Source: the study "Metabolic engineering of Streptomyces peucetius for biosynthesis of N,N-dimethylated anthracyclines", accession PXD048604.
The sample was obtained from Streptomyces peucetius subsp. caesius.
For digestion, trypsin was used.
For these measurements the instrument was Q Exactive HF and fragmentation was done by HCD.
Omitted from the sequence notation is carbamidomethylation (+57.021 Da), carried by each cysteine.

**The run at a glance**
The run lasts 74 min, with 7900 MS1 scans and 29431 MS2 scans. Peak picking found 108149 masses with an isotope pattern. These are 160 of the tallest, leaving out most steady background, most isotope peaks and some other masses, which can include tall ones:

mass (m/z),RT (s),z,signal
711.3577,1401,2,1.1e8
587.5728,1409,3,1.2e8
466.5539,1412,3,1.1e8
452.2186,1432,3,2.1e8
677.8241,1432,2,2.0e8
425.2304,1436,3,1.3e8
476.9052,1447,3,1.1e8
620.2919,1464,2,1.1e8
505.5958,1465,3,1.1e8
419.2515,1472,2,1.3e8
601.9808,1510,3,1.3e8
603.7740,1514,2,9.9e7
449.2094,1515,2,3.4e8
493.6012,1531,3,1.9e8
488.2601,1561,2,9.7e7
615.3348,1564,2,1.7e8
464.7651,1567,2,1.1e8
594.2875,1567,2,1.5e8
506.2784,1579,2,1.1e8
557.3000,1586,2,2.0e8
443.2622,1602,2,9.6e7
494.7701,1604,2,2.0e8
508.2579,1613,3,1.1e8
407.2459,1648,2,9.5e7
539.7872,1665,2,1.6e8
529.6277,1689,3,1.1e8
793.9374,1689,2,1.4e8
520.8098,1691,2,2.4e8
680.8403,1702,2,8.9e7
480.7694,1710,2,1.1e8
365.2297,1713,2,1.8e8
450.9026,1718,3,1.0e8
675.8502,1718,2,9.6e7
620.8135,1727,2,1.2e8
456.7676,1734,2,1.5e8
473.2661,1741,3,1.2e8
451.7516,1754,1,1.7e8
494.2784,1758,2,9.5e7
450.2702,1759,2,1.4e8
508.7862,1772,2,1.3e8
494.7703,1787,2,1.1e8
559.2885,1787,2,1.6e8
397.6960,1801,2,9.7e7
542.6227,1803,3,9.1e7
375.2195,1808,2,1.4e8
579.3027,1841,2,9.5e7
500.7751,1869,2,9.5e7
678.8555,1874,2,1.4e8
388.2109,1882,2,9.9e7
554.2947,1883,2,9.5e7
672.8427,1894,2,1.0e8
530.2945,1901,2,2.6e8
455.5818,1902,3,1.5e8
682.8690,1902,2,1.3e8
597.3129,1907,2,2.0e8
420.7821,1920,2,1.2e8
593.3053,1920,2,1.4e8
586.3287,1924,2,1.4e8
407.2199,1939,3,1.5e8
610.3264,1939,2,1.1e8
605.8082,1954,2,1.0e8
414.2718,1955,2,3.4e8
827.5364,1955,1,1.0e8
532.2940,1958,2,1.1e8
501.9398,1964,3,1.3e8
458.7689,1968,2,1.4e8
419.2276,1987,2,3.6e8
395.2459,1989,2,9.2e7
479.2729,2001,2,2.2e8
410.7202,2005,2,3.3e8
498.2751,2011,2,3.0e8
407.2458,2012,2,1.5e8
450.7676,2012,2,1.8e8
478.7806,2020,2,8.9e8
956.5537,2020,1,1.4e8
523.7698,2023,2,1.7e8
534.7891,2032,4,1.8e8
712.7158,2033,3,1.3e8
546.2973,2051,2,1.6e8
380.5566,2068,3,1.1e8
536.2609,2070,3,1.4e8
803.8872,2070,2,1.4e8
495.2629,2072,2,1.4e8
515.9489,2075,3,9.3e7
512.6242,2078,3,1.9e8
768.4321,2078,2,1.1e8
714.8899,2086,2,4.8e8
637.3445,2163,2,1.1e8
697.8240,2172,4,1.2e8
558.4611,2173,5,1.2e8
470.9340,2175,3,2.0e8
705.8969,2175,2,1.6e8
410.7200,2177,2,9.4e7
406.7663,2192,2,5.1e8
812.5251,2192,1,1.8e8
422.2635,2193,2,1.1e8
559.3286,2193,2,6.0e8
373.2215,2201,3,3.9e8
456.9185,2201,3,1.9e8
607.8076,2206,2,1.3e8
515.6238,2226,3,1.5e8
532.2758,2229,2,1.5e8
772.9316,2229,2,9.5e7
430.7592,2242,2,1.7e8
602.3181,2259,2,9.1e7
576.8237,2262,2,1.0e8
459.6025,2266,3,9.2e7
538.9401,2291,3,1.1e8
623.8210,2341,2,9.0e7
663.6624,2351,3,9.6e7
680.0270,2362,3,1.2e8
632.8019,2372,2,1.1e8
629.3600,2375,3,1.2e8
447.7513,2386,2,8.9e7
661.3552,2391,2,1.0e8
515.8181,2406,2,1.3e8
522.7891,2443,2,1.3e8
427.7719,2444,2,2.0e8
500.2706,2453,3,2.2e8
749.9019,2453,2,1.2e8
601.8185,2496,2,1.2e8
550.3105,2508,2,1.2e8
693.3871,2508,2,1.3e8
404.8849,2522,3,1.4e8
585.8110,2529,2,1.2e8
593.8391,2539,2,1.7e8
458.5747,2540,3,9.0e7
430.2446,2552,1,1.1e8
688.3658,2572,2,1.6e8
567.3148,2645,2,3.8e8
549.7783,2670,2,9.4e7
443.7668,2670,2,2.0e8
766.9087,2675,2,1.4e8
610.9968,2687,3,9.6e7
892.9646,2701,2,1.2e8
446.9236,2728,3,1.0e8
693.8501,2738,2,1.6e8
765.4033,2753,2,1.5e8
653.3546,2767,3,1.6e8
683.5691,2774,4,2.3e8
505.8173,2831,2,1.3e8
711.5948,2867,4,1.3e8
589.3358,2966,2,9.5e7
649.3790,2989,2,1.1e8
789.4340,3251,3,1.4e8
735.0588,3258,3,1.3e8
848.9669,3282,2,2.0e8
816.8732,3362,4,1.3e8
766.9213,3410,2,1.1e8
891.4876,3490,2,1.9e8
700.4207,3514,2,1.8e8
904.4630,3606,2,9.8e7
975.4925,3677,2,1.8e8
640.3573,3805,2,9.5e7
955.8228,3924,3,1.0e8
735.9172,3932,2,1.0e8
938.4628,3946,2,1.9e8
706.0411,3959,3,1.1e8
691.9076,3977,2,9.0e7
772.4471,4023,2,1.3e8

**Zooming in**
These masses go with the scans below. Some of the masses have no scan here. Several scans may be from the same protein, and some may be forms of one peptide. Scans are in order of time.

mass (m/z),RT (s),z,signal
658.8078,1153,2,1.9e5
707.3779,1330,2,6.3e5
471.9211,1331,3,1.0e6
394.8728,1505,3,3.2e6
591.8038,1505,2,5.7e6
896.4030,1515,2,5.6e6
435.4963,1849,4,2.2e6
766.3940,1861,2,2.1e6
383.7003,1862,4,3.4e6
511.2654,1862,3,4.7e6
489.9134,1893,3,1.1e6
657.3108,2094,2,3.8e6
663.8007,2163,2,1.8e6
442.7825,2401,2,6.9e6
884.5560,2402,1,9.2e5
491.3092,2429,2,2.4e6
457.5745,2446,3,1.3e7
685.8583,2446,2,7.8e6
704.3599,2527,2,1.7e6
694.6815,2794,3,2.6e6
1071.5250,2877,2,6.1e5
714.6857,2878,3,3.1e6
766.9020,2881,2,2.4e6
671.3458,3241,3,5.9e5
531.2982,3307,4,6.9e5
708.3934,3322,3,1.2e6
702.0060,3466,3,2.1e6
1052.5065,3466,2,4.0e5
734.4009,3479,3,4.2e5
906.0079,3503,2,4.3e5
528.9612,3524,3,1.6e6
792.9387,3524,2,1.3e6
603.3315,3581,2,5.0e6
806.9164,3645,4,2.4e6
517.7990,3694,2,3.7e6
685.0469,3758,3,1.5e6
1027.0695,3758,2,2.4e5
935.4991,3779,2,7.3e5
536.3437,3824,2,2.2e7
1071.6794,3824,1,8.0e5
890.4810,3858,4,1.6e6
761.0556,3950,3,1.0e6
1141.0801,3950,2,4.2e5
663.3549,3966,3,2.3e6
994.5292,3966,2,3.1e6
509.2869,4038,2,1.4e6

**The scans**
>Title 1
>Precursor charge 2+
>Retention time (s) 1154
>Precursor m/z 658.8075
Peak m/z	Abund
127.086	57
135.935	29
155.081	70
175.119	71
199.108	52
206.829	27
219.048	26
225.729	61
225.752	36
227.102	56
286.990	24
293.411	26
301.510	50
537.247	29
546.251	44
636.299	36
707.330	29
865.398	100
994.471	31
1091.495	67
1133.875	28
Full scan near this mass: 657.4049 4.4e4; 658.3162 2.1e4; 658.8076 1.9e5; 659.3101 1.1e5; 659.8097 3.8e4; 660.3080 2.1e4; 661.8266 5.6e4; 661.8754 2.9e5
Suggested sequence: GPAPESAASTASDR
Reliability: 90%
Ion assignments: 175.119 = y1+, 636.299 = y6+, 707.330 = y7+, 865.398 = y9+, 1091.495 = y11+, 546.251 = y11++, 155.081 = b2+, 537.247 = y11-H2O++, 127.086 = a2+, 199.108 = PE-CO internal, 227.102 = PE internal

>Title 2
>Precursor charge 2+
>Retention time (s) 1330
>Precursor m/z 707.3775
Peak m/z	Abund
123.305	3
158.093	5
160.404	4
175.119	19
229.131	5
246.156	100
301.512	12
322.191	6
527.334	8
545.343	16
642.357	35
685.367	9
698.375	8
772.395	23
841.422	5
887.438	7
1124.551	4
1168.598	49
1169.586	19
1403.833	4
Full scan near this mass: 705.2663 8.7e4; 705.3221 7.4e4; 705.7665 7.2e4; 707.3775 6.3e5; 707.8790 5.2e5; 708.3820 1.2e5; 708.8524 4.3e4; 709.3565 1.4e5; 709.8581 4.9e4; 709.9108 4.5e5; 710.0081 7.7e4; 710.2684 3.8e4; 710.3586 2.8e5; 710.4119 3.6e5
Suggested sequence: VTVARDGGTPVDAR
Reliability: 90%
Source protein: Phosphocarrier protein HPr (OGH68_01940, A0ABY6I063)
Ion assignments: 175.119 = y1+, 246.156 = y2+, 772.395 = y8+, 527.334 = b5+, 642.357 = b6+, 1168.598 = b12+, 158.093 = y1-NH3+, 229.131 = y2-NH3+, 698.375 = parent-H2O++

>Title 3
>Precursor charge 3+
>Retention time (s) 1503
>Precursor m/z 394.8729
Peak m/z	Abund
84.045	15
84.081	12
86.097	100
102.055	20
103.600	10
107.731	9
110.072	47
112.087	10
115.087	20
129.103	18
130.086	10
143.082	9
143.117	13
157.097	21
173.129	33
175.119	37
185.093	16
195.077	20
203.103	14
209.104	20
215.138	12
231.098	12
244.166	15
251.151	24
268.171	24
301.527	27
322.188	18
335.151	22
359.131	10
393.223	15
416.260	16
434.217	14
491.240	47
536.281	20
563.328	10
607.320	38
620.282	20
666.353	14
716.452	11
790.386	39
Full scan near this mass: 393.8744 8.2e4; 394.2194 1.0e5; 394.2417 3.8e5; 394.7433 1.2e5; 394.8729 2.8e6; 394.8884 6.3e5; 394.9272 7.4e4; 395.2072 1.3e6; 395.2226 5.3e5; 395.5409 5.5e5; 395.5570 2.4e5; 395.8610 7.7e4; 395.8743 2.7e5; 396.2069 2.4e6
Suggested sequence: AALHAVEGVCR
Reliability: 99%
Ion assignments: 175.119 = y1+, 335.151 = y2+, 434.217 = y3+, 491.240 = y4+, 620.282 = y5+, 790.386 = y7+, 143.082 = b2+, 393.223 = b4+, 563.328 = b6+, 115.087 = a2+, 129.103 = GV-CO internal, 157.097 = GV internal, 209.104 = HA internal, 251.151 = LH internal, 322.188 = ALH internal, 84.045 = imm. E-H2O, 86.097 = imm. L/I, 102.055 = imm. E, 110.072 = imm. H, 112.087 = imm. R-NH3

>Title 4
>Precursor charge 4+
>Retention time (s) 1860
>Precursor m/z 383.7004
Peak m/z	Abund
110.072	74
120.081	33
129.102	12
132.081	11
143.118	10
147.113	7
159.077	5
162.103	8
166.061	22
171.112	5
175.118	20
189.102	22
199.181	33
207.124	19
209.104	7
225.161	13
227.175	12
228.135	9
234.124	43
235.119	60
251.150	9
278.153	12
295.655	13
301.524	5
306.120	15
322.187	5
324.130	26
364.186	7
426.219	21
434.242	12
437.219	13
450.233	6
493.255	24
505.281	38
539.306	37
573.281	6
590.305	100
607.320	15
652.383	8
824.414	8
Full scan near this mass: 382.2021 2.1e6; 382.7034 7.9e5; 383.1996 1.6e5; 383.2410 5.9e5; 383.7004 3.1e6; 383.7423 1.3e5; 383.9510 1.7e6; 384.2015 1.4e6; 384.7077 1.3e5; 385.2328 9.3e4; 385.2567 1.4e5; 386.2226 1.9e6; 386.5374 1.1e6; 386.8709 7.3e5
Suggested sequence: TGLLHADPHPGNFR
Reliability: 99%
Source protein: AarF/ABC1/UbiB kinase family protein (OGH68_24275, A0ABY6IEI9)
Ion assignments: 175.118 = y1+, 322.187 = y2+, 493.255 = y4+, 590.305 = y5+, 295.655 = y5++, 364.186 = y6++, 824.414 = y7+, 159.077 = b2+, 573.281 = y5-NH3+, 324.130 = HAD internal, 110.072 = imm. H, 120.081 = imm. F

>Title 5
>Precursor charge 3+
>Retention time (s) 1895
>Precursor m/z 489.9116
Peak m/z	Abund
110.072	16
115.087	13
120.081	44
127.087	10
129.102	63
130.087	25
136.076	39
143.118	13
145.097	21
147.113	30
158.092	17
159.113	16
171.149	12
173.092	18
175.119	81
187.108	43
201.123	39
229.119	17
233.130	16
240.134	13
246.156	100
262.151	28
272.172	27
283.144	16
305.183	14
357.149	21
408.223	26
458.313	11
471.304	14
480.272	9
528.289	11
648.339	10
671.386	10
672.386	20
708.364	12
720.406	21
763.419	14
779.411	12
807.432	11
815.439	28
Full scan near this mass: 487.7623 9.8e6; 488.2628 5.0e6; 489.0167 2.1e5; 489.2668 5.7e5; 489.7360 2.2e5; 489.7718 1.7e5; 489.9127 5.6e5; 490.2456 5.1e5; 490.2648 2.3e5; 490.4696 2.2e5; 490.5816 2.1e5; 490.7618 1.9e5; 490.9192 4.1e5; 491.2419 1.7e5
Suggested sequence: VEYFNPGGSVKDR
Reliability: 25%
Source protein: Cystathionine beta-synthase (OGH68_14155, A0ABY6I955), if the peptide is right
Ion assignments: 175.119 = y1+, 815.439 = y8+, 408.223 = y8++, 229.119 = b2+, 158.092 = y1-NH3+, 201.123 = a2+, 120.081 = imm. F, 136.076 = imm. Y

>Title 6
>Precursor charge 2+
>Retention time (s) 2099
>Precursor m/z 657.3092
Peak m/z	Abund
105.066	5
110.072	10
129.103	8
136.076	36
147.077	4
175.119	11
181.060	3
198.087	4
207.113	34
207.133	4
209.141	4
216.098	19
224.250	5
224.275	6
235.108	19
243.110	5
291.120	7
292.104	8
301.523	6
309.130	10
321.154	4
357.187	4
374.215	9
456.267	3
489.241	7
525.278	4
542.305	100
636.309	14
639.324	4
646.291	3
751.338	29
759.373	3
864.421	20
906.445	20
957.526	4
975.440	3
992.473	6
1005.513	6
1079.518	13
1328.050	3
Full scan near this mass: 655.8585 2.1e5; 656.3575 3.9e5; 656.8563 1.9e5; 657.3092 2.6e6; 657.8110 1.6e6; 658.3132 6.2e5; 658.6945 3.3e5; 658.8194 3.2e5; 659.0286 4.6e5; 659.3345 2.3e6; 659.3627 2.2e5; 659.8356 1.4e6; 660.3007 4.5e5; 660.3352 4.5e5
Suggested sequence: AYSQIDFDRAQ
Reliability: 99%
Ion assignments: 147.077 = y1+, 374.215 = y3+, 489.241 = y4+, 636.309 = y5+, 751.338 = y6+, 864.421 = y7+, 992.473 = y8+, 1079.518 = y9+, 235.108 = b2+, 357.187 = y3-NH3+, 207.113 = a2+, 198.087 = SQ-H2O internal, 216.098 = SQ internal, 136.076 = imm. Y

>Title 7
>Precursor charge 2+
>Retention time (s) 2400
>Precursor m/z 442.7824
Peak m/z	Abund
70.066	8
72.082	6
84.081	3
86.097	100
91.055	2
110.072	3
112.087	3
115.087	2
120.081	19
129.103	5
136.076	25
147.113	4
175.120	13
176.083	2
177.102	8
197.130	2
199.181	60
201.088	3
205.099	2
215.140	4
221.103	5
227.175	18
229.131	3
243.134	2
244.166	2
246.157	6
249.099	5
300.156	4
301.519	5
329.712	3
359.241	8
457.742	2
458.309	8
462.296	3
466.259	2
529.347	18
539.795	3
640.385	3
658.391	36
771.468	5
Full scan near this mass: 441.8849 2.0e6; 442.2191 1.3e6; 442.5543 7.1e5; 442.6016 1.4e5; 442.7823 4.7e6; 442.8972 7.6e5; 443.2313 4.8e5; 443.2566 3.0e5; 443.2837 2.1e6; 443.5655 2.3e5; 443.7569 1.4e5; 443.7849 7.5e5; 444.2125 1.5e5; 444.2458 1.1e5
Suggested sequence: LLEAVIAR
Reliability: 99%
Ion assignments: 175.120 = y1+, 246.157 = y2+, 359.241 = y3+, 458.309 = y4+, 529.347 = y5+, 658.391 = y6+, 771.468 = y7+, 227.175 = b2+, 229.131 = y2-NH3+, 640.385 = y6-H2O+, 199.181 = a2+, 201.088 = EA internal, 215.140 = LE-CO internal, 243.134 = LE internal, 300.156 = EAV internal, 72.082 = imm. V, 86.097 = imm. L/I, 112.087 = imm. R-NH3

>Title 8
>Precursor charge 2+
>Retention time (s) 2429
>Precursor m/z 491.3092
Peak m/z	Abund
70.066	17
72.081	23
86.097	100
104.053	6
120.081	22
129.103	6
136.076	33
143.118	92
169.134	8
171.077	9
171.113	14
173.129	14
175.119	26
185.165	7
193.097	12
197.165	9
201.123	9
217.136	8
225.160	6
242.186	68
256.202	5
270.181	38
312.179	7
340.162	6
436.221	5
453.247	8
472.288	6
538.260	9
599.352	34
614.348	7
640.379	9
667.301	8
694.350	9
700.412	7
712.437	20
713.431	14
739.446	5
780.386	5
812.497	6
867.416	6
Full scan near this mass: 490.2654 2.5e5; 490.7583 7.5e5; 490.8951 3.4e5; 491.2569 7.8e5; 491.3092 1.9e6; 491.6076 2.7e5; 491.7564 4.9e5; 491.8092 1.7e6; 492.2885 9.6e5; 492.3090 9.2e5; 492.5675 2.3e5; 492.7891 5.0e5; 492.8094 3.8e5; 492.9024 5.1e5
Suggested sequence: unassigned

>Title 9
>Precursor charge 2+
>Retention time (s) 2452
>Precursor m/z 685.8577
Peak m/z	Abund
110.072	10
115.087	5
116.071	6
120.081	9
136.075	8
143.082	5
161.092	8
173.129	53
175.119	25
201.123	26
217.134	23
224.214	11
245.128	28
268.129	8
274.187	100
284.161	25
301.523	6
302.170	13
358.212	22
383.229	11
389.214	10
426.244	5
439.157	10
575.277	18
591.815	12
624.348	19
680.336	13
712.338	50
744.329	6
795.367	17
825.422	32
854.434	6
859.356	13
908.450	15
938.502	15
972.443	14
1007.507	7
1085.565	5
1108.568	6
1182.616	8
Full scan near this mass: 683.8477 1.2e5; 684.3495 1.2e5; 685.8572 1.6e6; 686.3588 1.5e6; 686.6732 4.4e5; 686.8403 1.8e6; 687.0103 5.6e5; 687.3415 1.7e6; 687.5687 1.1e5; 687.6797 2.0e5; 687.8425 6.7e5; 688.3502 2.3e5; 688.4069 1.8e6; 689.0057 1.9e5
Suggested sequence: TSPFLLHADDVR
Reliability: 99%
Ion assignments: 175.119 = y1+, 274.187 = y2+, 389.214 = y3+, 575.277 = y5+, 712.338 = y6+, 825.422 = y7+, 938.502 = y8+, 1085.565 = y9+, 1182.616 = y10+, 591.815 = y10++, 268.129 = b3-H2O+, 161.092 = a2+, 217.134 = PF-CO internal, 245.128 = PF internal, 358.212 = PFL internal, 439.157 = HADD internal, 110.072 = imm. H, 120.081 = imm. F

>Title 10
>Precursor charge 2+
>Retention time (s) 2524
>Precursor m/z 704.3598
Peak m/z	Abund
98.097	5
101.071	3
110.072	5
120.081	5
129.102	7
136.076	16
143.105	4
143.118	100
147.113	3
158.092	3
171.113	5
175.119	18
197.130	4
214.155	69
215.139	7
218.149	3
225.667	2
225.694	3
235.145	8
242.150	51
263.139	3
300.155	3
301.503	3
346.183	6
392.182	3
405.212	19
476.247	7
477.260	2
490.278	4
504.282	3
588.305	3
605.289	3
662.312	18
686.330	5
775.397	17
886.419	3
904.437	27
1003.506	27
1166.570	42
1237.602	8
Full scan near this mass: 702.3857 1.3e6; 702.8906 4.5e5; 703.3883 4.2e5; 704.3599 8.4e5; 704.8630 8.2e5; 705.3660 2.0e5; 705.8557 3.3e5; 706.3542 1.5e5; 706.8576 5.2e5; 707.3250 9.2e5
Suggested sequence: not identified

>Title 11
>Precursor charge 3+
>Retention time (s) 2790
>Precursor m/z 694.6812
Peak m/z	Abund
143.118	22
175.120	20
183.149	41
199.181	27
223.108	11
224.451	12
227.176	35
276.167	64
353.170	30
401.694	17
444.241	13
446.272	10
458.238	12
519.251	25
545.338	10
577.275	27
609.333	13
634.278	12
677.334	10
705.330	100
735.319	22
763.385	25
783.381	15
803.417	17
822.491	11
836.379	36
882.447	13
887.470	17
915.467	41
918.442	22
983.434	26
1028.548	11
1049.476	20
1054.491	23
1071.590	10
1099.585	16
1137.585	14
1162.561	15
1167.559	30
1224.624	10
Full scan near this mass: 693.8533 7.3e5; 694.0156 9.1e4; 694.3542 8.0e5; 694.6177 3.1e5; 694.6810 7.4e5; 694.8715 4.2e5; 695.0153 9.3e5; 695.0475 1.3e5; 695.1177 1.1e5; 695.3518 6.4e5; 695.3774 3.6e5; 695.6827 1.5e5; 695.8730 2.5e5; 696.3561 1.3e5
Suggested sequence: unknown

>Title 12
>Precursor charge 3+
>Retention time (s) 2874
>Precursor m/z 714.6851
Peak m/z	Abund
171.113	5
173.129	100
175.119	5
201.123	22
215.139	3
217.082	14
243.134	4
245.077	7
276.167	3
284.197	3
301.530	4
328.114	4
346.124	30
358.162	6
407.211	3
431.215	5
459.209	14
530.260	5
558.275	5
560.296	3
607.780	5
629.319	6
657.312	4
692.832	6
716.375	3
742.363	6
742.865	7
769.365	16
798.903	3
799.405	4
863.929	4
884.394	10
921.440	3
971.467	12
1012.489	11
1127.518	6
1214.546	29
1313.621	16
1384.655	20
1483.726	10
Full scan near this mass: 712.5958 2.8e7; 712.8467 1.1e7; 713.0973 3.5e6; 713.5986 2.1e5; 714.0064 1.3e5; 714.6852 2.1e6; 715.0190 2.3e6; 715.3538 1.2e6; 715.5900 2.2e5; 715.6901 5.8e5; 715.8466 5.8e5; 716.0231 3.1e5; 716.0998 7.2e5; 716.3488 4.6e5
Suggested sequence: TVTDEIVAVSDKDSFQMTR
Reliability: 99%
Source protein: Cystathionine beta-synthase (OGH68_14155, A0ABY6I955)
Ion assignments: 175.119 = y1+, 276.167 = y2+, 407.211 = y3+, 769.365 = y6+, 884.394 = y7+, 1012.489 = y8+, 1127.518 = y9+, 1214.546 = y10+, 607.780 = y10++, 1313.621 = y11+, 657.312 = y11++, 1384.655 = y12+, 692.832 = y12++, 1483.726 = y13+, 742.363 = y13++, 798.903 = y14++, 971.467 = y17++, 201.123 = b2+, 173.129 = a2+, 171.113 = VA internal, 215.139 = EI-CO internal, 217.082 = TD internal, 243.134 = EI internal, 245.077 = DE internal, 284.197 = IVA internal, 328.114 = TDE-H2O internal, 346.124 = TDE internal, 358.162 = DEI internal, 459.209 = TDEI internal, 742.865 = y13++ 13C, 799.405 = y14++ 13C

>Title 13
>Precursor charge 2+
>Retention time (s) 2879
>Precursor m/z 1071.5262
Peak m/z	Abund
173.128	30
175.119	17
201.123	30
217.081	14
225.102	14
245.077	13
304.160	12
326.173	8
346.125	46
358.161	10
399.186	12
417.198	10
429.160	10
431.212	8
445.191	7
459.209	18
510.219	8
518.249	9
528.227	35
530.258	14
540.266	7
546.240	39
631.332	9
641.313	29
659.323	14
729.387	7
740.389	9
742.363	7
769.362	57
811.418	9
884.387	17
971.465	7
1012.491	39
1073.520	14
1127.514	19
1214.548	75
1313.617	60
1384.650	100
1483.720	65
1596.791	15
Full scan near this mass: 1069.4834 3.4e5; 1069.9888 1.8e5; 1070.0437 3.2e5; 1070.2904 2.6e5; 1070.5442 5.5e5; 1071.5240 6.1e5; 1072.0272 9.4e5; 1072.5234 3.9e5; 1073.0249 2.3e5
Same neutral mass as scan 12, in a different charge state and at about the same time. Shared peaks include scan 12's y8+, y9+, y10+, y11+, y12+, y13+, y13++ and y17++.
Suggested sequence: TVTDEIVAVSDKDSFQMTR
Reliability: 99%
Source protein: Cystathionine beta-synthase (OGH68_14155, A0ABY6I955)
Ion assignments: 175.119 = y1+, 769.362 = y6+, 884.387 = y7+, 1012.491 = y8+, 1127.514 = y9+, 1214.548 = y10+, 1313.617 = y11+, 1384.650 = y12+, 1483.720 = y13+, 742.363 = y13++, 1596.791 = y14+, 971.465 = y17++, 201.123 = b2+, 417.198 = b4+, 546.240 = b5+, 659.323 = b6+, 399.186 = b4-H2O+, 528.227 = b5-H2O+, 641.313 = b6-H2O+, 740.389 = b7-H2O+, 811.418 = b8-H2O+, 173.128 = a2+, 631.332 = a6+, 217.081 = TD internal, 245.077 = DE internal, 346.125 = TDE internal, 358.161 = DEI internal, 445.191 = VTDE internal, 459.209 = TDEI internal

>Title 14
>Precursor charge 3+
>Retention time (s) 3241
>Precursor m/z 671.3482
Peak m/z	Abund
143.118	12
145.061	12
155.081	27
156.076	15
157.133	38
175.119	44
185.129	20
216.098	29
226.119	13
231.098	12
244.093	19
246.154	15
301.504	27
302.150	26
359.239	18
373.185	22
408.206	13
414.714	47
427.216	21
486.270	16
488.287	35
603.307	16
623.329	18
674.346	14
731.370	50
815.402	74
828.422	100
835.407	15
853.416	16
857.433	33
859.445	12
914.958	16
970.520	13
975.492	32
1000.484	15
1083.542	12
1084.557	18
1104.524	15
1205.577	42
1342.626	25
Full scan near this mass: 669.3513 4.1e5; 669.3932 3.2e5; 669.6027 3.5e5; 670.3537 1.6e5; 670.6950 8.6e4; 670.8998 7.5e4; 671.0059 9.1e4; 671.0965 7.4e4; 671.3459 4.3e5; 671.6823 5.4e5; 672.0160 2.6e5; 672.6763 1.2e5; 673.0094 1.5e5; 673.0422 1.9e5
Suggested sequence: IAPGFALHTEFPGADELAR
Reliability: 99%
Source protein: SpoIIE family protein phosphatase (OGH68_31185, A0ABY6IH34)
Ion assignments: 175.119 = y1+, 246.154 = y2+, 359.239 = y3+, 488.287 = y4+, 603.307 = y5+, 674.346 = y6+, 731.370 = y7+, 828.422 = y8+, 414.714 = y8++, 975.492 = y9+, 1104.524 = y10+, 1205.577 = y11+, 1342.626 = y12+, 185.129 = b2+, 486.270 = b5+, 157.133 = a2+, 155.081 = PG internal, 226.119 = APG internal, 231.098 = TE internal, 244.093 = GAD internal, 302.150 = PGF internal, 373.185 = APGF internal, 623.329 = PGFALH internal

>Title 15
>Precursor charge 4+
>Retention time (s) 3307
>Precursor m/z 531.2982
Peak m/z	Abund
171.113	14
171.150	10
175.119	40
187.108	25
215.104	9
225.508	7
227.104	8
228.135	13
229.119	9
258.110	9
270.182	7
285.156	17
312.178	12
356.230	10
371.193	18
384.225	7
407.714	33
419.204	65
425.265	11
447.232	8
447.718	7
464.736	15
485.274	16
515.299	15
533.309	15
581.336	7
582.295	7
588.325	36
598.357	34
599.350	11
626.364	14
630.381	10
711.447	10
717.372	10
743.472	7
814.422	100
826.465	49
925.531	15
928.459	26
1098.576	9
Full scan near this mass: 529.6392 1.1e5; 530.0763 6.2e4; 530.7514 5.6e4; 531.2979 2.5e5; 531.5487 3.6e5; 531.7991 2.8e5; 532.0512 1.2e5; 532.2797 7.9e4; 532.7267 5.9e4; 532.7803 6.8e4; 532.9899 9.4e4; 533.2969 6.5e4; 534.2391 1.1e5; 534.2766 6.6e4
Suggested sequence: KVQELLDVVGLNPEYIHR
Reliability: 99%
Ion assignments: 175.119 = y1+, 312.178 = y2+, 425.265 = y3+, 588.325 = y4+, 717.372 = y5+, 814.422 = y6+, 407.714 = y6++, 928.459 = y7+, 464.736 = y7++, 1098.576 = y9+, 356.230 = b3+, 485.274 = b4+, 598.357 = b5+, 711.447 = b6+, 826.465 = b7+, 925.531 = b8+, 581.336 = b5-NH3+, 171.113 = GL internal, 187.108 = DV-CO internal, 215.104 = DV internal, 227.104 = PE internal, 228.135 = VQ internal, 229.119 = LD internal, 258.110 = QE internal, 270.182 = VGL internal, 285.156 = GLN internal, 371.193 = QEL internal, 384.225 = VGLN internal

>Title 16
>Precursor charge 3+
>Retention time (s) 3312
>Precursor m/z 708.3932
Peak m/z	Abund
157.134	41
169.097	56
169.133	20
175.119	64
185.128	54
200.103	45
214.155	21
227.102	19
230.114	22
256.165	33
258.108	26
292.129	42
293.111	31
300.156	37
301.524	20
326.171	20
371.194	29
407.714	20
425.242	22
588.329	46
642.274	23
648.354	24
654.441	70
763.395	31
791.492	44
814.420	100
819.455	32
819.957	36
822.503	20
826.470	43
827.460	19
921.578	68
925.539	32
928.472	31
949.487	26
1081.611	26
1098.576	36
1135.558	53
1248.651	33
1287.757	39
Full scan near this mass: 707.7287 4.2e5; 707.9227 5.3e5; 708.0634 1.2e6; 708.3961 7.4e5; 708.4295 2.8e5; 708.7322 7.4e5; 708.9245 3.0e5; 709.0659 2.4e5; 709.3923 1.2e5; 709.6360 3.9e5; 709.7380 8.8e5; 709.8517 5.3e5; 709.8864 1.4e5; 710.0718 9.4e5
Suggested sequence: KVQELLDVVGLNPEYIHR at M+1
Reliability: 85%
Ion assignments: 175.119 = y1+, 588.329 = y4+, 814.420 = y6+, 407.714 = y6++, 928.472 = y7+, 1098.576 = y9+, 819.455 = y14++, 826.470 = b7+, 925.539 = b8+, 1081.611 = b10+, 256.165 = VVG internal, 371.194 = QEL internal, 819.957 = y14++ 13C

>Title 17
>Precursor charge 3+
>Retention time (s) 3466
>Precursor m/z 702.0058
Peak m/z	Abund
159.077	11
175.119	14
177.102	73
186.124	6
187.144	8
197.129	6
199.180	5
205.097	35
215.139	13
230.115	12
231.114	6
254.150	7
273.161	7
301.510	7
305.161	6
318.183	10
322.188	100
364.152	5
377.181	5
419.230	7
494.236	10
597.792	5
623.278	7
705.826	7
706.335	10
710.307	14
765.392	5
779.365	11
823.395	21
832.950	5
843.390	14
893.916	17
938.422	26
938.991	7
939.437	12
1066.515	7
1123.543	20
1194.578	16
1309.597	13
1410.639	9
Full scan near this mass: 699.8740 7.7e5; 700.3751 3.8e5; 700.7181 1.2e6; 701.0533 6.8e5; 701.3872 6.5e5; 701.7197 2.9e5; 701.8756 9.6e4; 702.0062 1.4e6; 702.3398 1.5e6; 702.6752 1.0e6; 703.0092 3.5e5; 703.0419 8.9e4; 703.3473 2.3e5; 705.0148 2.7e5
Suggested sequence: GFLTGAFTDAGKDLSEGDFR
Reliability: 99%
Ion assignments: 175.119 = y1+, 322.188 = y2+, 494.236 = y4+, 623.278 = y5+, 710.307 = y6+, 823.395 = y7+, 938.422 = y8+, 1066.515 = y9+, 1123.543 = y10+, 1194.578 = y11+, 597.792 = y11++, 1309.597 = y12+, 1410.639 = y13+, 705.826 = y13++, 779.365 = y14++, 843.390 = y16++, 893.916 = y17++, 205.097 = b2+, 318.183 = b3+, 419.230 = b4+, 305.161 = y2-NH3+, 177.102 = a2+, 159.077 = TG internal, 186.124 = GK internal, 187.144 = LT-CO internal, 197.129 = LT-H2O internal, 215.139 = LT internal, 230.115 = TGA internal, 364.152 = FTD internal, 377.181 = TGAF internal

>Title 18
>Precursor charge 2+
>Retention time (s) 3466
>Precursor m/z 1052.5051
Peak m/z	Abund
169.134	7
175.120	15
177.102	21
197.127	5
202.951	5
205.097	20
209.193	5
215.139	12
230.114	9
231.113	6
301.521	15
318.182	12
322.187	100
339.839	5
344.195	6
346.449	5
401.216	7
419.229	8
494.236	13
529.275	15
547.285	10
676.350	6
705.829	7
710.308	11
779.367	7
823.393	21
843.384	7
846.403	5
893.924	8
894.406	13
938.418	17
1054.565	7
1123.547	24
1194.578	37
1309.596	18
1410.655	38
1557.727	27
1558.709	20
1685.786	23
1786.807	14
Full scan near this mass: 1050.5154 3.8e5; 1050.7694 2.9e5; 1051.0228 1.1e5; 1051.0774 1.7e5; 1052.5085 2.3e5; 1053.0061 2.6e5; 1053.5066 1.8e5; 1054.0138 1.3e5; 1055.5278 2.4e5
Same neutral mass as scan 17, at another charge and at about the same time. Shared peaks include scan 17's y10+, y11+, y12+, y13+, y13++, y14++, y16++ and y17++.
Suggested sequence: GFLTGAFTDAGKDLSEGDFR
Reliability: 99%
Ion assignments: 175.120 = y1+, 322.187 = y2+, 494.236 = y4+, 710.308 = y6+, 823.393 = y7+, 938.418 = y8+, 1123.547 = y10+, 1194.578 = y11+, 1309.596 = y12+, 1410.655 = y13+, 705.829 = y13++, 1557.727 = y14+, 779.367 = y14++, 1685.786 = y16+, 843.384 = y16++, 1786.807 = y17+, 893.924 = y17++, 205.097 = b2+, 318.182 = b3+, 419.229 = b4+, 547.285 = b6+, 401.216 = b4-H2O+, 529.275 = b6-H2O+, 676.350 = b7-H2O+, 177.102 = a2+, 197.127 = LT-H2O internal, 215.139 = LT internal, 230.114 = TGA internal

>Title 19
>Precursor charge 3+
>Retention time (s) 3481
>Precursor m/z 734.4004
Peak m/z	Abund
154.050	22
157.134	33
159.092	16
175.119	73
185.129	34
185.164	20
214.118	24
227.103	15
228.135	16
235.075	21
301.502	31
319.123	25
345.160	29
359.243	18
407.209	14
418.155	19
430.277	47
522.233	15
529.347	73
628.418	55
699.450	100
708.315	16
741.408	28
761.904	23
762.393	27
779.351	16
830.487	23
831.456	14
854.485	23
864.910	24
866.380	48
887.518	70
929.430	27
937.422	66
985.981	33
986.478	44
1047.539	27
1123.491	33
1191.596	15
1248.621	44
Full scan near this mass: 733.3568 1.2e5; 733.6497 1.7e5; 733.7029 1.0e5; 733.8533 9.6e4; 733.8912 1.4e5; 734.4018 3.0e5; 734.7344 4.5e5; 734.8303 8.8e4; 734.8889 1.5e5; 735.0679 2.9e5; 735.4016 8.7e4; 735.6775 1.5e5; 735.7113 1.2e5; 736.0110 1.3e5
Suggested sequence: LAKEEGLLVGGSCGMAVVAALR
Reliability: 99%
Source protein: Cystathionine beta-synthase (OGH68_14155, A0ABY6I955)
Ion assignments: 175.119 = y1+, 359.243 = y3+, 430.277 = y4+, 529.347 = y5+, 628.418 = y6+, 699.450 = y7+, 830.487 = y8+, 887.518 = y9+, 1047.539 = y10+, 1191.596 = y12+, 1248.621 = y13+, 185.129 = b2+, 741.408 = b7+, 854.485 = b8+, 157.134 = a2+, 214.118 = VGG internal
Further peaks fit a co-eluting peptide: ALCWASAWDMTR, charge 2, m/z 734.33; its peaks: 345.160 = b3+, 407.209 = y3+, 522.233 = y4+, 708.315 = y5+, 779.351 = y6+, 866.380 = y7+, 937.422 = y8+

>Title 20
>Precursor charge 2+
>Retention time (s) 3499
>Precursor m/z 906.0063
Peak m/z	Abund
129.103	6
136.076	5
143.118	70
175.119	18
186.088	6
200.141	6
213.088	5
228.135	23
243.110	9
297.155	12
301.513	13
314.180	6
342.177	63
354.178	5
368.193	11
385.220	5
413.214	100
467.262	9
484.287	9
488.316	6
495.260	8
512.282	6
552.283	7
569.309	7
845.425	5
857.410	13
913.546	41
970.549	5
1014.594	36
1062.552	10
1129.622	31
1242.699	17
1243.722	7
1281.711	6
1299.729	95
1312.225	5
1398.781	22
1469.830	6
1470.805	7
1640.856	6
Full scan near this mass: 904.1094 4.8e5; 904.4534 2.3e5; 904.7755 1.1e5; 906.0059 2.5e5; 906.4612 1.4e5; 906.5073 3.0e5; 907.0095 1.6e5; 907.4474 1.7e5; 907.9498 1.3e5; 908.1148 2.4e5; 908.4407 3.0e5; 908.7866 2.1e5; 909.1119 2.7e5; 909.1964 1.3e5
Suggested sequence: unassigned

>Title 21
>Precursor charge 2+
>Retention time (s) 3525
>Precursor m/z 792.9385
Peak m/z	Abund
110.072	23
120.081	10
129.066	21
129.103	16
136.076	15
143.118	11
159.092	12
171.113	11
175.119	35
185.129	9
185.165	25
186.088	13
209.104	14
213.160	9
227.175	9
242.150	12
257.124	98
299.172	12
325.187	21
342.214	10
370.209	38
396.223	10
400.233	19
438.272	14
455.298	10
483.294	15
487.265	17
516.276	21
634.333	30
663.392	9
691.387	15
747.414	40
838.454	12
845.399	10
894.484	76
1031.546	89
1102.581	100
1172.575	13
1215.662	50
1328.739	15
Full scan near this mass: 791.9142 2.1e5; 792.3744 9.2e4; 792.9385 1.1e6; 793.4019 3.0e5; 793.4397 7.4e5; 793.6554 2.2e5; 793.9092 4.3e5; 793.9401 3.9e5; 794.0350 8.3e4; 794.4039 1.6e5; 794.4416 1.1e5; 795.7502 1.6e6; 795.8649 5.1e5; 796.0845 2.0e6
Suggested sequence: AGQLLAHFLFSGPAR
Reliability: 99%
Source protein: AarF/ABC1/UbiB kinase family protein (OGH68_24275, A0ABY6IEI9)
Ion assignments: 175.119 = y1+, 400.233 = y4+, 487.265 = y5+, 634.333 = y6+, 747.414 = y7+, 894.484 = y8+, 1031.546 = y9+, 516.276 = y9++, 1102.581 = y10+, 1215.662 = y11+, 1328.739 = y12+, 129.066 = b2+, 257.124 = b3+, 370.209 = b4+, 483.294 = b5+, 691.387 = b7+, 838.454 = b8+, 342.214 = a4+, 455.298 = a5+, 663.392 = a7+, 185.129 = LA internal, 186.088 = GQ internal, 209.104 = AH internal, 227.175 = LL internal, 242.150 = QL internal, 299.172 = GQL internal, 110.072 = imm. H, 120.081 = imm. F

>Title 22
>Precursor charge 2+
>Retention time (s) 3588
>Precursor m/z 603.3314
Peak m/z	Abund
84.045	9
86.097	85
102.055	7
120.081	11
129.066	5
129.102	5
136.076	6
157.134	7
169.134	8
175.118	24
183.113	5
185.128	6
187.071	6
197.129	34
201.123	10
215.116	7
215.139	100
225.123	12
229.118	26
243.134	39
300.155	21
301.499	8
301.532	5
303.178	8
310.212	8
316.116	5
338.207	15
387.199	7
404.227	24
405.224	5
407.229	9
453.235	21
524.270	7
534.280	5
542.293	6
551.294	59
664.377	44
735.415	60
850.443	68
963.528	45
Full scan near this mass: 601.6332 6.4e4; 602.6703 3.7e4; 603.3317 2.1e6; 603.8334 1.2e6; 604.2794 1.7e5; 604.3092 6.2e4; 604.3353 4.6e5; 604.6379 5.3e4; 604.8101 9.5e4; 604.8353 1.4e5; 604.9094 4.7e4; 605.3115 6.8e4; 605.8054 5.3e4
Suggested sequence: ELLDALFTQR
Reliability: 99%
Source protein: Cystathionine beta-synthase (OGH68_14155, A0ABY6I955)
Ion assignments: 175.118 = y1+, 303.178 = y2+, 404.227 = y3+, 551.294 = y4+, 664.377 = y5+, 735.415 = y6+, 850.443 = y7+, 963.528 = y8+, 243.134 = b2+, 387.199 = y3-NH3+, 225.123 = b2-H2O+, 338.207 = b3-H2O+, 453.235 = b4-H2O+, 524.270 = b5-H2O+, 102.055 = a1+, 215.139 = a2+, 157.134 = AL-CO internal, 185.128 = AL internal, 187.071 = DA internal, 201.123 = LD-CO internal, 229.118 = LD internal, 300.155 = LDA internal, 84.045 = imm. E-H2O, 86.097 = imm. L/I, 120.081 = imm. F

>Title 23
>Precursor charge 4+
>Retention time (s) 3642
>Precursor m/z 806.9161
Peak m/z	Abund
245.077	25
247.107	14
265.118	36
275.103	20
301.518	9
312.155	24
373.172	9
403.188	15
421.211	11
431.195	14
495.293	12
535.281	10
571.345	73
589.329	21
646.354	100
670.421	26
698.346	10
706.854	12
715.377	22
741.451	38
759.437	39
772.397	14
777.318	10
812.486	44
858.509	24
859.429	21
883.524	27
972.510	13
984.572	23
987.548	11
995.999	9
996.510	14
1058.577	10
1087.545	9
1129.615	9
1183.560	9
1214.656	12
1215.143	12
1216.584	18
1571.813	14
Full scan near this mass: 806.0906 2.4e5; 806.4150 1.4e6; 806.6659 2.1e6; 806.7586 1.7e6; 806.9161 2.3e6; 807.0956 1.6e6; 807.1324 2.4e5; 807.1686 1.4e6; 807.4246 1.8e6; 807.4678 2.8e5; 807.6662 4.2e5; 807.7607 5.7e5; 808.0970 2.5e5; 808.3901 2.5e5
Suggested sequence: EYGVSQMPIVKPGAGHPDVMAAEVIGSVVER at M+2
Reliability: 90%
Source protein: Cystathionine beta-synthase (OGH68_14155, A0ABY6I955)
Ion assignments: 589.329 = y5+, 646.354 = y6+, 759.437 = y7+, 858.509 = y8+, 987.548 = y9+, 1058.577 = y10+, 1129.615 = y11+, 1571.813 = y15+, 995.999 = y20++, 1214.656 = y24++, 275.103 = b2-H2O+, 431.195 = b4-H2O+, 777.318 = b7-H2O+, 265.118 = a2+, 312.155 = PDV internal

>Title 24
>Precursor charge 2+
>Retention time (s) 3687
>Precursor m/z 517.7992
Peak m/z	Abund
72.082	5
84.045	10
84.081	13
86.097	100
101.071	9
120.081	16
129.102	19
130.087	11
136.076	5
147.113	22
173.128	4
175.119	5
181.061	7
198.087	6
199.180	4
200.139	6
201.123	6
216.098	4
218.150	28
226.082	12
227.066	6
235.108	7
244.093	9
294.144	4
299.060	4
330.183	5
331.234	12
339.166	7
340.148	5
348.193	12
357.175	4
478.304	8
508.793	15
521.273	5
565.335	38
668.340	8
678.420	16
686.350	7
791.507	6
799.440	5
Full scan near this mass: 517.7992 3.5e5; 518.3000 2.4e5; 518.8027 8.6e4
Suggested sequence: QDLLSFLAK
Reliability: 99%
Source protein: Cystathionine beta-synthase (OGH68_14155, A0ABY6I955)
Ion assignments: 147.113 = y1+, 218.150 = y2+, 331.234 = y3+, 478.304 = y4+, 565.335 = y5+, 678.420 = y6+, 791.507 = y7+, 244.093 = b2+, 357.175 = b3+, 129.102 = y1-H2O+, 130.087 = y1-NH3+, 200.139 = y2-H2O+, 201.123 = y2-NH3+, 226.082 = b2-H2O+, 227.066 = b2-NH3+, 339.166 = b3-H2O+, 340.148 = b3-NH3+, 686.350 = b6-H2O+, 799.440 = b7-H2O+, 101.071 = a1+, 216.098 = a2+, 508.793 = parent-H2O++, 235.108 = SF internal, 330.183 = LSF-H2O internal, 348.193 = LSF internal, 84.045 = imm. Q-NH3, 84.081 = imm. K-NH3, 86.097 = imm. L/I, 120.081 = imm. F

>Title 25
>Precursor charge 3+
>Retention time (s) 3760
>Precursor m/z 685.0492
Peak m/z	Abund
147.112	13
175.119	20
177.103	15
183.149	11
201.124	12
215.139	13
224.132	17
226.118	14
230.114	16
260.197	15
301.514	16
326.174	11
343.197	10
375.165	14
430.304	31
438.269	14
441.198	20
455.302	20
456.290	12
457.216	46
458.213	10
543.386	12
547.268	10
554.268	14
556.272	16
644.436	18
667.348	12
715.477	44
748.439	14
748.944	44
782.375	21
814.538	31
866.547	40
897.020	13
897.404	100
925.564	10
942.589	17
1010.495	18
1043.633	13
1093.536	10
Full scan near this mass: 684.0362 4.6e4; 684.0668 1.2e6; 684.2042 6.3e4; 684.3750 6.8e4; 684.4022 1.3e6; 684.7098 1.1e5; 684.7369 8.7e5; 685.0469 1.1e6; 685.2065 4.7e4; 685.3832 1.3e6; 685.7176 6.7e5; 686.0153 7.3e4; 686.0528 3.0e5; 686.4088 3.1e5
Suggested sequence: NRGEPLDDLTQVATIGLIK
Reliability: 99%
Source protein: RNA polymerase sigma factor SigF (OGH68_24525, A0ABY6IID1)
Ion assignments: 147.112 = y1+, 260.197 = y2+, 430.304 = y4+, 543.386 = y5+, 644.436 = y6+, 715.477 = y7+, 814.538 = y8+, 942.589 = y9+, 1043.633 = y10+, 457.216 = b4+, 554.268 = b5+, 667.348 = b6+, 782.375 = b7+, 897.404 = b8+, 1010.495 = b9+, 556.272 = b10++, 925.564 = y9-NH3+, 1093.536 = b10-H2O+, 547.268 = b10-H2O++, 215.139 = LT internal, 230.114 = TQ internal, 343.197 = LTQ internal, 441.198 = PLDD internal

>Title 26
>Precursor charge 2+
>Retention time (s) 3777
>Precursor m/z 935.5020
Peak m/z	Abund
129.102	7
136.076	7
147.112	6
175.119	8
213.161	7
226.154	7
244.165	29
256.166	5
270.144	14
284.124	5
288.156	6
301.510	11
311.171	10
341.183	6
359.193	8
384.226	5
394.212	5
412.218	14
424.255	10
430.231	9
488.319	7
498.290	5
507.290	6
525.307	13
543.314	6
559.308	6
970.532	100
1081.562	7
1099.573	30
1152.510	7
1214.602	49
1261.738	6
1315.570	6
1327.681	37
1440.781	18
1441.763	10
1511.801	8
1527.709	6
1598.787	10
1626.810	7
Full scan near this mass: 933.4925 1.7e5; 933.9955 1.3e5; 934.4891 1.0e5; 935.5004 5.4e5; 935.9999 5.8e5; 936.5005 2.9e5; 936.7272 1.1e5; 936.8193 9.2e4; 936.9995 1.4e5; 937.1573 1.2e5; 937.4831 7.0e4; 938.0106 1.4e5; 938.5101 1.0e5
Suggested sequence: TSVAALLDEPGGAAELLSR
Reliability: 99%
Ion assignments: 175.119 = y1+, 488.319 = y4+, 970.532 = y10+, 1099.573 = y11+, 1214.602 = y12+, 1327.681 = y13+, 1440.781 = y14+, 1511.801 = y15+, 288.156 = b3+, 359.193 = b4+, 430.231 = b5+, 543.314 = b6+, 1081.562 = y11-H2O+, 270.144 = b3-H2O+, 341.183 = b4-H2O+, 412.218 = b5-H2O+, 525.307 = b6-H2O+, 256.166 = AAL internal, 284.124 = EPG internal

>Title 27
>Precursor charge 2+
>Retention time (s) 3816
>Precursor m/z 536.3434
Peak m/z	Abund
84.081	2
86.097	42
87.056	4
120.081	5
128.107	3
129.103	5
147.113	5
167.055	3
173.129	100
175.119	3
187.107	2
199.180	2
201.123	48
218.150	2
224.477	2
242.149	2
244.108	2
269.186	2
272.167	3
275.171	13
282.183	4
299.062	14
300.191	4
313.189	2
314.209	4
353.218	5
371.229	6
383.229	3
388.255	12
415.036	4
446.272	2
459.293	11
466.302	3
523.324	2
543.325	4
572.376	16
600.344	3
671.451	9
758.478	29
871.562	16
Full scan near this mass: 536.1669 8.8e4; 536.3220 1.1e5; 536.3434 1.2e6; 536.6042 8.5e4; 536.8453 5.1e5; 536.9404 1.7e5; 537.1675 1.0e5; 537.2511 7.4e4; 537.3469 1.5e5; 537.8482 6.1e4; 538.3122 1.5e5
Suggested sequence: SLLSVLALGAK
Reliability: 99%
Source protein: Phosphocarrier protein HPr (OGH68_01940, A0ABY6I063)
Ion assignments: 147.113 = y1+, 218.150 = y2+, 275.171 = y3+, 388.255 = y4+, 459.293 = y5+, 572.376 = y6+, 671.451 = y7+, 758.478 = y8+, 871.562 = y9+, 201.123 = b2+, 314.209 = b3+, 129.103 = y1-H2O+, 371.229 = y4-NH3+, 383.229 = b4-H2O+, 173.129 = a2+, 187.107 = SV internal, 242.149 = ALG internal, 282.183 = LSV-H2O internal, 300.191 = LSV internal, 313.189 = ALGA internal, 84.081 = imm. K-NH3, 86.097 = imm. L/I

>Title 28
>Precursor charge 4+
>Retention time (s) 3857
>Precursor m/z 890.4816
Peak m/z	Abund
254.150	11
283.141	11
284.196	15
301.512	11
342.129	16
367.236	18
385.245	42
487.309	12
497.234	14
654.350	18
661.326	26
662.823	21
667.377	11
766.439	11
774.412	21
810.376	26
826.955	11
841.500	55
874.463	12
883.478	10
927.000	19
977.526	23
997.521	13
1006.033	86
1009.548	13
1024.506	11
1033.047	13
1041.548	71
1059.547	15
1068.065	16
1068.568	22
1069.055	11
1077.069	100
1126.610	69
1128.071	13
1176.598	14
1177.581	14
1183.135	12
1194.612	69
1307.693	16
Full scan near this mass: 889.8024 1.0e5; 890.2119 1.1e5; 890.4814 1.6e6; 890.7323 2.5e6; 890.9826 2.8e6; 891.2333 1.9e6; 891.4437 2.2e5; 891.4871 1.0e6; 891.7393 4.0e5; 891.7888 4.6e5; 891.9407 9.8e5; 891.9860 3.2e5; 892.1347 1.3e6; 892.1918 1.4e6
Suggested sequence: unidentified

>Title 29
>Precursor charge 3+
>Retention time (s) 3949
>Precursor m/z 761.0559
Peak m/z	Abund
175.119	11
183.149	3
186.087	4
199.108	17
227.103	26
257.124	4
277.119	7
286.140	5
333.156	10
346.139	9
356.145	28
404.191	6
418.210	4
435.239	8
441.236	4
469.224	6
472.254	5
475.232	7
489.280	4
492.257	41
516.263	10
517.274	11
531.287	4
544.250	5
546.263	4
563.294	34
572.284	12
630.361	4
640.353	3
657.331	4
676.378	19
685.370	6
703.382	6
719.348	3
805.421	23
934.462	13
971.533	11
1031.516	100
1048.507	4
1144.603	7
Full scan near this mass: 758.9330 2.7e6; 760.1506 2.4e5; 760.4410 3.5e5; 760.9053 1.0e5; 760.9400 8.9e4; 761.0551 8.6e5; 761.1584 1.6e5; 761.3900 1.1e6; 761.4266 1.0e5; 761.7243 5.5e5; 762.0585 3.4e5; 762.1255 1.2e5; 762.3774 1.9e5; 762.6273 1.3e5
Suggested sequence: FGQALSVFESALPEEIAGPYR
Reliability: 99%
Source protein: AarF/ABC1/UbiB kinase family protein (OGH68_24275, A0ABY6IEI9)
Ion assignments: 175.119 = y1+, 435.239 = y3+, 492.257 = y4+, 563.294 = y5+, 676.378 = y6+, 805.421 = y7+, 934.462 = y8+, 1031.516 = y9+, 516.263 = y9++, 1144.603 = y10+, 333.156 = b3+, 404.191 = b4+, 517.274 = b5+, 703.382 = b7+, 418.210 = y3-NH3+, 475.232 = y4-NH3+, 546.263 = y5-NH3+, 685.370 = b7-H2O+, 1048.507 = b10-H2O+, 489.280 = a5+, 186.087 = GQ internal, 199.108 = PE-CO internal, 227.103 = PE internal, 257.124 = GQA internal, 277.119 = FE internal, 356.145 = PEE internal

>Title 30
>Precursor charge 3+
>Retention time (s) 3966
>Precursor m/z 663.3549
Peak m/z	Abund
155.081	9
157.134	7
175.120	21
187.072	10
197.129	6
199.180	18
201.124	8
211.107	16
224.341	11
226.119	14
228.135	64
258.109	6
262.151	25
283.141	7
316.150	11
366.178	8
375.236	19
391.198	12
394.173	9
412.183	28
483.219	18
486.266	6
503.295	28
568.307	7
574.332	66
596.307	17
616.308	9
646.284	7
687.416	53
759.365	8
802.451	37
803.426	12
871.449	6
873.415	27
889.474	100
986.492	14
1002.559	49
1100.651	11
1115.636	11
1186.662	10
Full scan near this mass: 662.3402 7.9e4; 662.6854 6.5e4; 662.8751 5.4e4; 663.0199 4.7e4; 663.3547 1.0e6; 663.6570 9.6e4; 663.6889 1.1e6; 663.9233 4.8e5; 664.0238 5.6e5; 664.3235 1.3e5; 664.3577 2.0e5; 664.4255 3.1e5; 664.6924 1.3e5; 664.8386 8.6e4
Suggested sequence: VQYPGAGEALLSDLAQLSR
Reliability: 99%
Source protein: AarF/ABC1/UbiB kinase family protein (OGH68_24275, A0ABY6IEI9)
Ion assignments: 175.120 = y1+, 262.151 = y2+, 375.236 = y3+, 503.295 = y4+, 574.332 = y5+, 687.416 = y6+, 802.451 = y7+, 889.474 = y8+, 1002.559 = y9+, 1115.636 = y10+, 228.135 = b2+, 391.198 = b3+, 616.308 = b6+, 873.415 = b9+, 986.492 = b10+, 486.266 = y4-NH3+, 211.107 = b2-NH3+, 155.081 = PG internal, 187.072 = GE internal, 201.124 = LS internal, 226.119 = PGA internal, 258.109 = AGE internal, 283.141 = PGAG internal, 316.150 = LSD internal, 412.183 = PGAGE internal, 483.219 = PGAGEA internal

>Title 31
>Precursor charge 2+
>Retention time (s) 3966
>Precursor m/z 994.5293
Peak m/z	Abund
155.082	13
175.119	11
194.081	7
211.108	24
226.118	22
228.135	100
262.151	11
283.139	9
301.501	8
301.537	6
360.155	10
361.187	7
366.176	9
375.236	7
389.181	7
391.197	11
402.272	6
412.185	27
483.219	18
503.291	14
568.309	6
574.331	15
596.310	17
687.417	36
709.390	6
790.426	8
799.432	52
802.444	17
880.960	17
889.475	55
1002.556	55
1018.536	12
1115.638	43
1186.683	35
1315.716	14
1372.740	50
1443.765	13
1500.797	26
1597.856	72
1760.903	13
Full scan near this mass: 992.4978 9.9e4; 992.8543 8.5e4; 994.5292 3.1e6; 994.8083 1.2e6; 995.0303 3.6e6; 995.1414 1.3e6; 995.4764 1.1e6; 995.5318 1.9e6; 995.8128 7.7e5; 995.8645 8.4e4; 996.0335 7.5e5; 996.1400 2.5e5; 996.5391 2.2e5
Same neutral mass as scan 30, in a different charge state and at about the same time. Shared peaks include that scan's y3+, y4+, y5+, y6+, y7+, y8+, y9+ and y10+.
Suggested sequence: VQYPGAGEALLSDLAQLSR
Reliability: 99%
Source protein: AarF/ABC1/UbiB kinase family protein (OGH68_24275, A0ABY6IEI9)
Ion assignments: 175.119 = y1+, 262.151 = y2+, 375.236 = y3+, 503.291 = y4+, 574.331 = y5+, 687.417 = y6+, 802.444 = y7+, 889.475 = y8+, 1002.556 = y9+, 1115.638 = y10+, 1186.683 = y11+, 1315.716 = y12+, 1372.740 = y13+, 1443.765 = y14+, 1500.797 = y15+, 1597.856 = y16+, 799.432 = y16++, 1760.903 = y17+, 880.960 = y17++, 228.135 = b2+, 391.197 = b3+, 790.426 = y16-H2O++, 211.108 = b2-NH3+, 155.082 = PG internal, 226.118 = PGA internal, 283.139 = PGAG internal, 389.181 = QYP internal, 412.185 = PGAGE internal, 483.219 = PGAGEA internal

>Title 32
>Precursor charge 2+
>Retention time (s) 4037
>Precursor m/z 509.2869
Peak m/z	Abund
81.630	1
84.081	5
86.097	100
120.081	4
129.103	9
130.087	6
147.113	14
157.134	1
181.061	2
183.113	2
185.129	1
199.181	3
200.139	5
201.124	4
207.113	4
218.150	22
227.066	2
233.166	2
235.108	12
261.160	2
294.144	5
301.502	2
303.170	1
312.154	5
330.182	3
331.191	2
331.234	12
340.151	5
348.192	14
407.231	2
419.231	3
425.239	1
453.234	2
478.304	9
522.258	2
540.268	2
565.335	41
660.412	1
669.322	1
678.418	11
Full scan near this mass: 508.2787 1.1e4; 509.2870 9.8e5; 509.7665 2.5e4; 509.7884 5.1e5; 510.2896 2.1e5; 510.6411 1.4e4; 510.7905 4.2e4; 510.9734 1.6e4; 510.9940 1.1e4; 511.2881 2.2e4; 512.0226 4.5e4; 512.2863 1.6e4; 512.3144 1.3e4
Against scan 24, this peptide measures about 17.02 Da lighter. Shared peaks include that scan's y1+, y2+, y3+, y4+, y5+ and y6+. Shifted by that mass: scan 24's b2+ to 227.066, b3+ to 340.151.
Suggested sequence: (pyro)-QDLLSFLAK
Reliability: 99%
Source protein: Cystathionine beta-synthase (OGH68_14155, A0ABY6I955)
Ion assignments: 147.113 = y1+, 218.150 = y2+, 331.234 = y3+, 478.304 = y4+, 565.335 = y5+, 678.418 = y6+, 227.066 = b2+, 340.151 = b3+, 453.234 = b4+, 540.268 = b5+, 129.103 = y1-H2O+, 130.087 = y1-NH3+, 200.139 = y2-H2O+, 201.124 = y2-NH3+, 660.412 = y6-H2O+, 522.258 = b5-H2O+, 669.322 = b6-H2O+, 312.154 = a3+, 425.239 = a4+, 157.134 = LA-CO internal, 185.129 = LA internal, 207.113 = SF-CO internal, 233.166 = FL-CO internal, 235.108 = SF internal, 261.160 = FL internal, 330.182 = LSF-H2O internal, 348.192 = LSF internal, 419.231 = SFLA internal, 84.081 = imm. K-NH3, 86.097 = imm. L/I, 120.081 = imm. F

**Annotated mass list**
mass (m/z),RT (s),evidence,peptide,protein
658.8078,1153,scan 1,GPAPESAASTASDR,-
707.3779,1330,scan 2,VTVARDGGTPVDAR,Phosphocarrier protein HPr (A0ABY6I063)
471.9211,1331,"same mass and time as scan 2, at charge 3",VTVARDGGTPVDAR,Phosphocarrier protein HPr (A0ABY6I063)
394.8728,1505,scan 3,AALHAVEGVCR,-
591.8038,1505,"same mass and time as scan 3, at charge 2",AALHAVEGVCR,-
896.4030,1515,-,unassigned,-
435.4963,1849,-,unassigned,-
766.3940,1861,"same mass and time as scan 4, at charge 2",TGLLHADPHPGNFR,AarF/ABC1/UbiB kinase family protein (A0ABY6IEI9)
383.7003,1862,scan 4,TGLLHADPHPGNFR,AarF/ABC1/UbiB kinase family protein (A0ABY6IEI9)
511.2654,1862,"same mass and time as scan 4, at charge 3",TGLLHADPHPGNFR,AarF/ABC1/UbiB kinase family protein (A0ABY6IEI9)
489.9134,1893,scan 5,VEYFNPGGSVKDR (only a guess),"Cystathionine beta-synthase (A0ABY6I955), if the peptide is right"
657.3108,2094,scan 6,AYSQIDFDRAQ,-
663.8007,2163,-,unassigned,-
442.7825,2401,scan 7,LLEAVIAR,-
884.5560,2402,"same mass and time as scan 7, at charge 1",LLEAVIAR,-
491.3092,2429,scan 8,unassigned,-
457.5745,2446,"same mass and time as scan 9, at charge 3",TSPFLLHADDVR,-
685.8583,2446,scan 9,TSPFLLHADDVR,-
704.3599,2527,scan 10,unassigned,-
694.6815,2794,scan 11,unassigned,-
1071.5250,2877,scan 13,TVTDEIVAVSDKDSFQMTR,Cystathionine beta-synthase (A0ABY6I955)
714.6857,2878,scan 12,TVTDEIVAVSDKDSFQMTR,Cystathionine beta-synthase (A0ABY6I955)
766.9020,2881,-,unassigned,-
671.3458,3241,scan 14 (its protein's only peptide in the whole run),IAPGFALHTEFPGADELAR,SpoIIE family protein phosphatase (A0ABY6IH34) (rests on one peptide)
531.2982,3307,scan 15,KVQELLDVVGLNPEYIHR,-
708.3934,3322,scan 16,KVQELLDVVGLNPEYIHR at M+1,-
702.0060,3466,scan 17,GFLTGAFTDAGKDLSEGDFR,-
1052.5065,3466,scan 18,GFLTGAFTDAGKDLSEGDFR,-
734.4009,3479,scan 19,LAKEEGLLVGGSCGMAVVAALR,Cystathionine beta-synthase (A0ABY6I955)
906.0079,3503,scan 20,unassigned,-
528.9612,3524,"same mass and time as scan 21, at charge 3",AGQLLAHFLFSGPAR,AarF/ABC1/UbiB kinase family protein (A0ABY6IEI9)
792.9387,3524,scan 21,AGQLLAHFLFSGPAR,AarF/ABC1/UbiB kinase family protein (A0ABY6IEI9)
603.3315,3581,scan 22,ELLDALFTQR,Cystathionine beta-synthase (A0ABY6I955)
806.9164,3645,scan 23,EYGVSQMPIVKPGAGHPDVMAAEVIGSVVER at M+2,Cystathionine beta-synthase (A0ABY6I955)
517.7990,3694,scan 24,QDLLSFLAK,Cystathionine beta-synthase (A0ABY6I955)
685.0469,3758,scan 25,NRGEPLDDLTQVATIGLIK,RNA polymerase sigma factor SigF (A0ABY6IID1)
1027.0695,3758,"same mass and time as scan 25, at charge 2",NRGEPLDDLTQVATIGLIK,RNA polymerase sigma factor SigF (A0ABY6IID1)
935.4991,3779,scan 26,TSVAALLDEPGGAAELLSR,-
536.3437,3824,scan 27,SLLSVLALGAK,Phosphocarrier protein HPr (A0ABY6I063)
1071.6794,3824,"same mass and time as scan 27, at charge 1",SLLSVLALGAK,Phosphocarrier protein HPr (A0ABY6I063)
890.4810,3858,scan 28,unassigned,-
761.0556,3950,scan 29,FGQALSVFESALPEEIAGPYR,AarF/ABC1/UbiB kinase family protein (A0ABY6IEI9)
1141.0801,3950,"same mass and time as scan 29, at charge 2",FGQALSVFESALPEEIAGPYR,AarF/ABC1/UbiB kinase family protein (A0ABY6IEI9)
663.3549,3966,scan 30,VQYPGAGEALLSDLAQLSR,AarF/ABC1/UbiB kinase family protein (A0ABY6IEI9)
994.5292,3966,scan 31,VQYPGAGEALLSDLAQLSR,AarF/ABC1/UbiB kinase family protein (A0ABY6IEI9)
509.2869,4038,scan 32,(pyro)-QDLLSFLAK,Cystathionine beta-synthase (A0ABY6I955)

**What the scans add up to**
- Scans 2 and 27: 2 peptides of Phosphocarrier protein HPr (OGH68_01940, A0ABY6I063). These scans cover residues 33-57 of its 92 residues.
- Scans 4, 21, 29, 30 and 31: 4 peptides of AarF/ABC1/UbiB kinase family protein (OGH68_24275, A0ABY6IEI9). These scans cover residues 68-88, 153-171 and 260-288 of its 451 residues.
- Scans 12, 13, 19, 22, 23, 24 and 32: 5 peptides of Cystathionine beta-synthase (OGH68_14155, A0ABY6I955). These scans cover residues 238-256, 258-279, 358-398 and 450-458 of its 461 residues. Scan 5 may belong here too.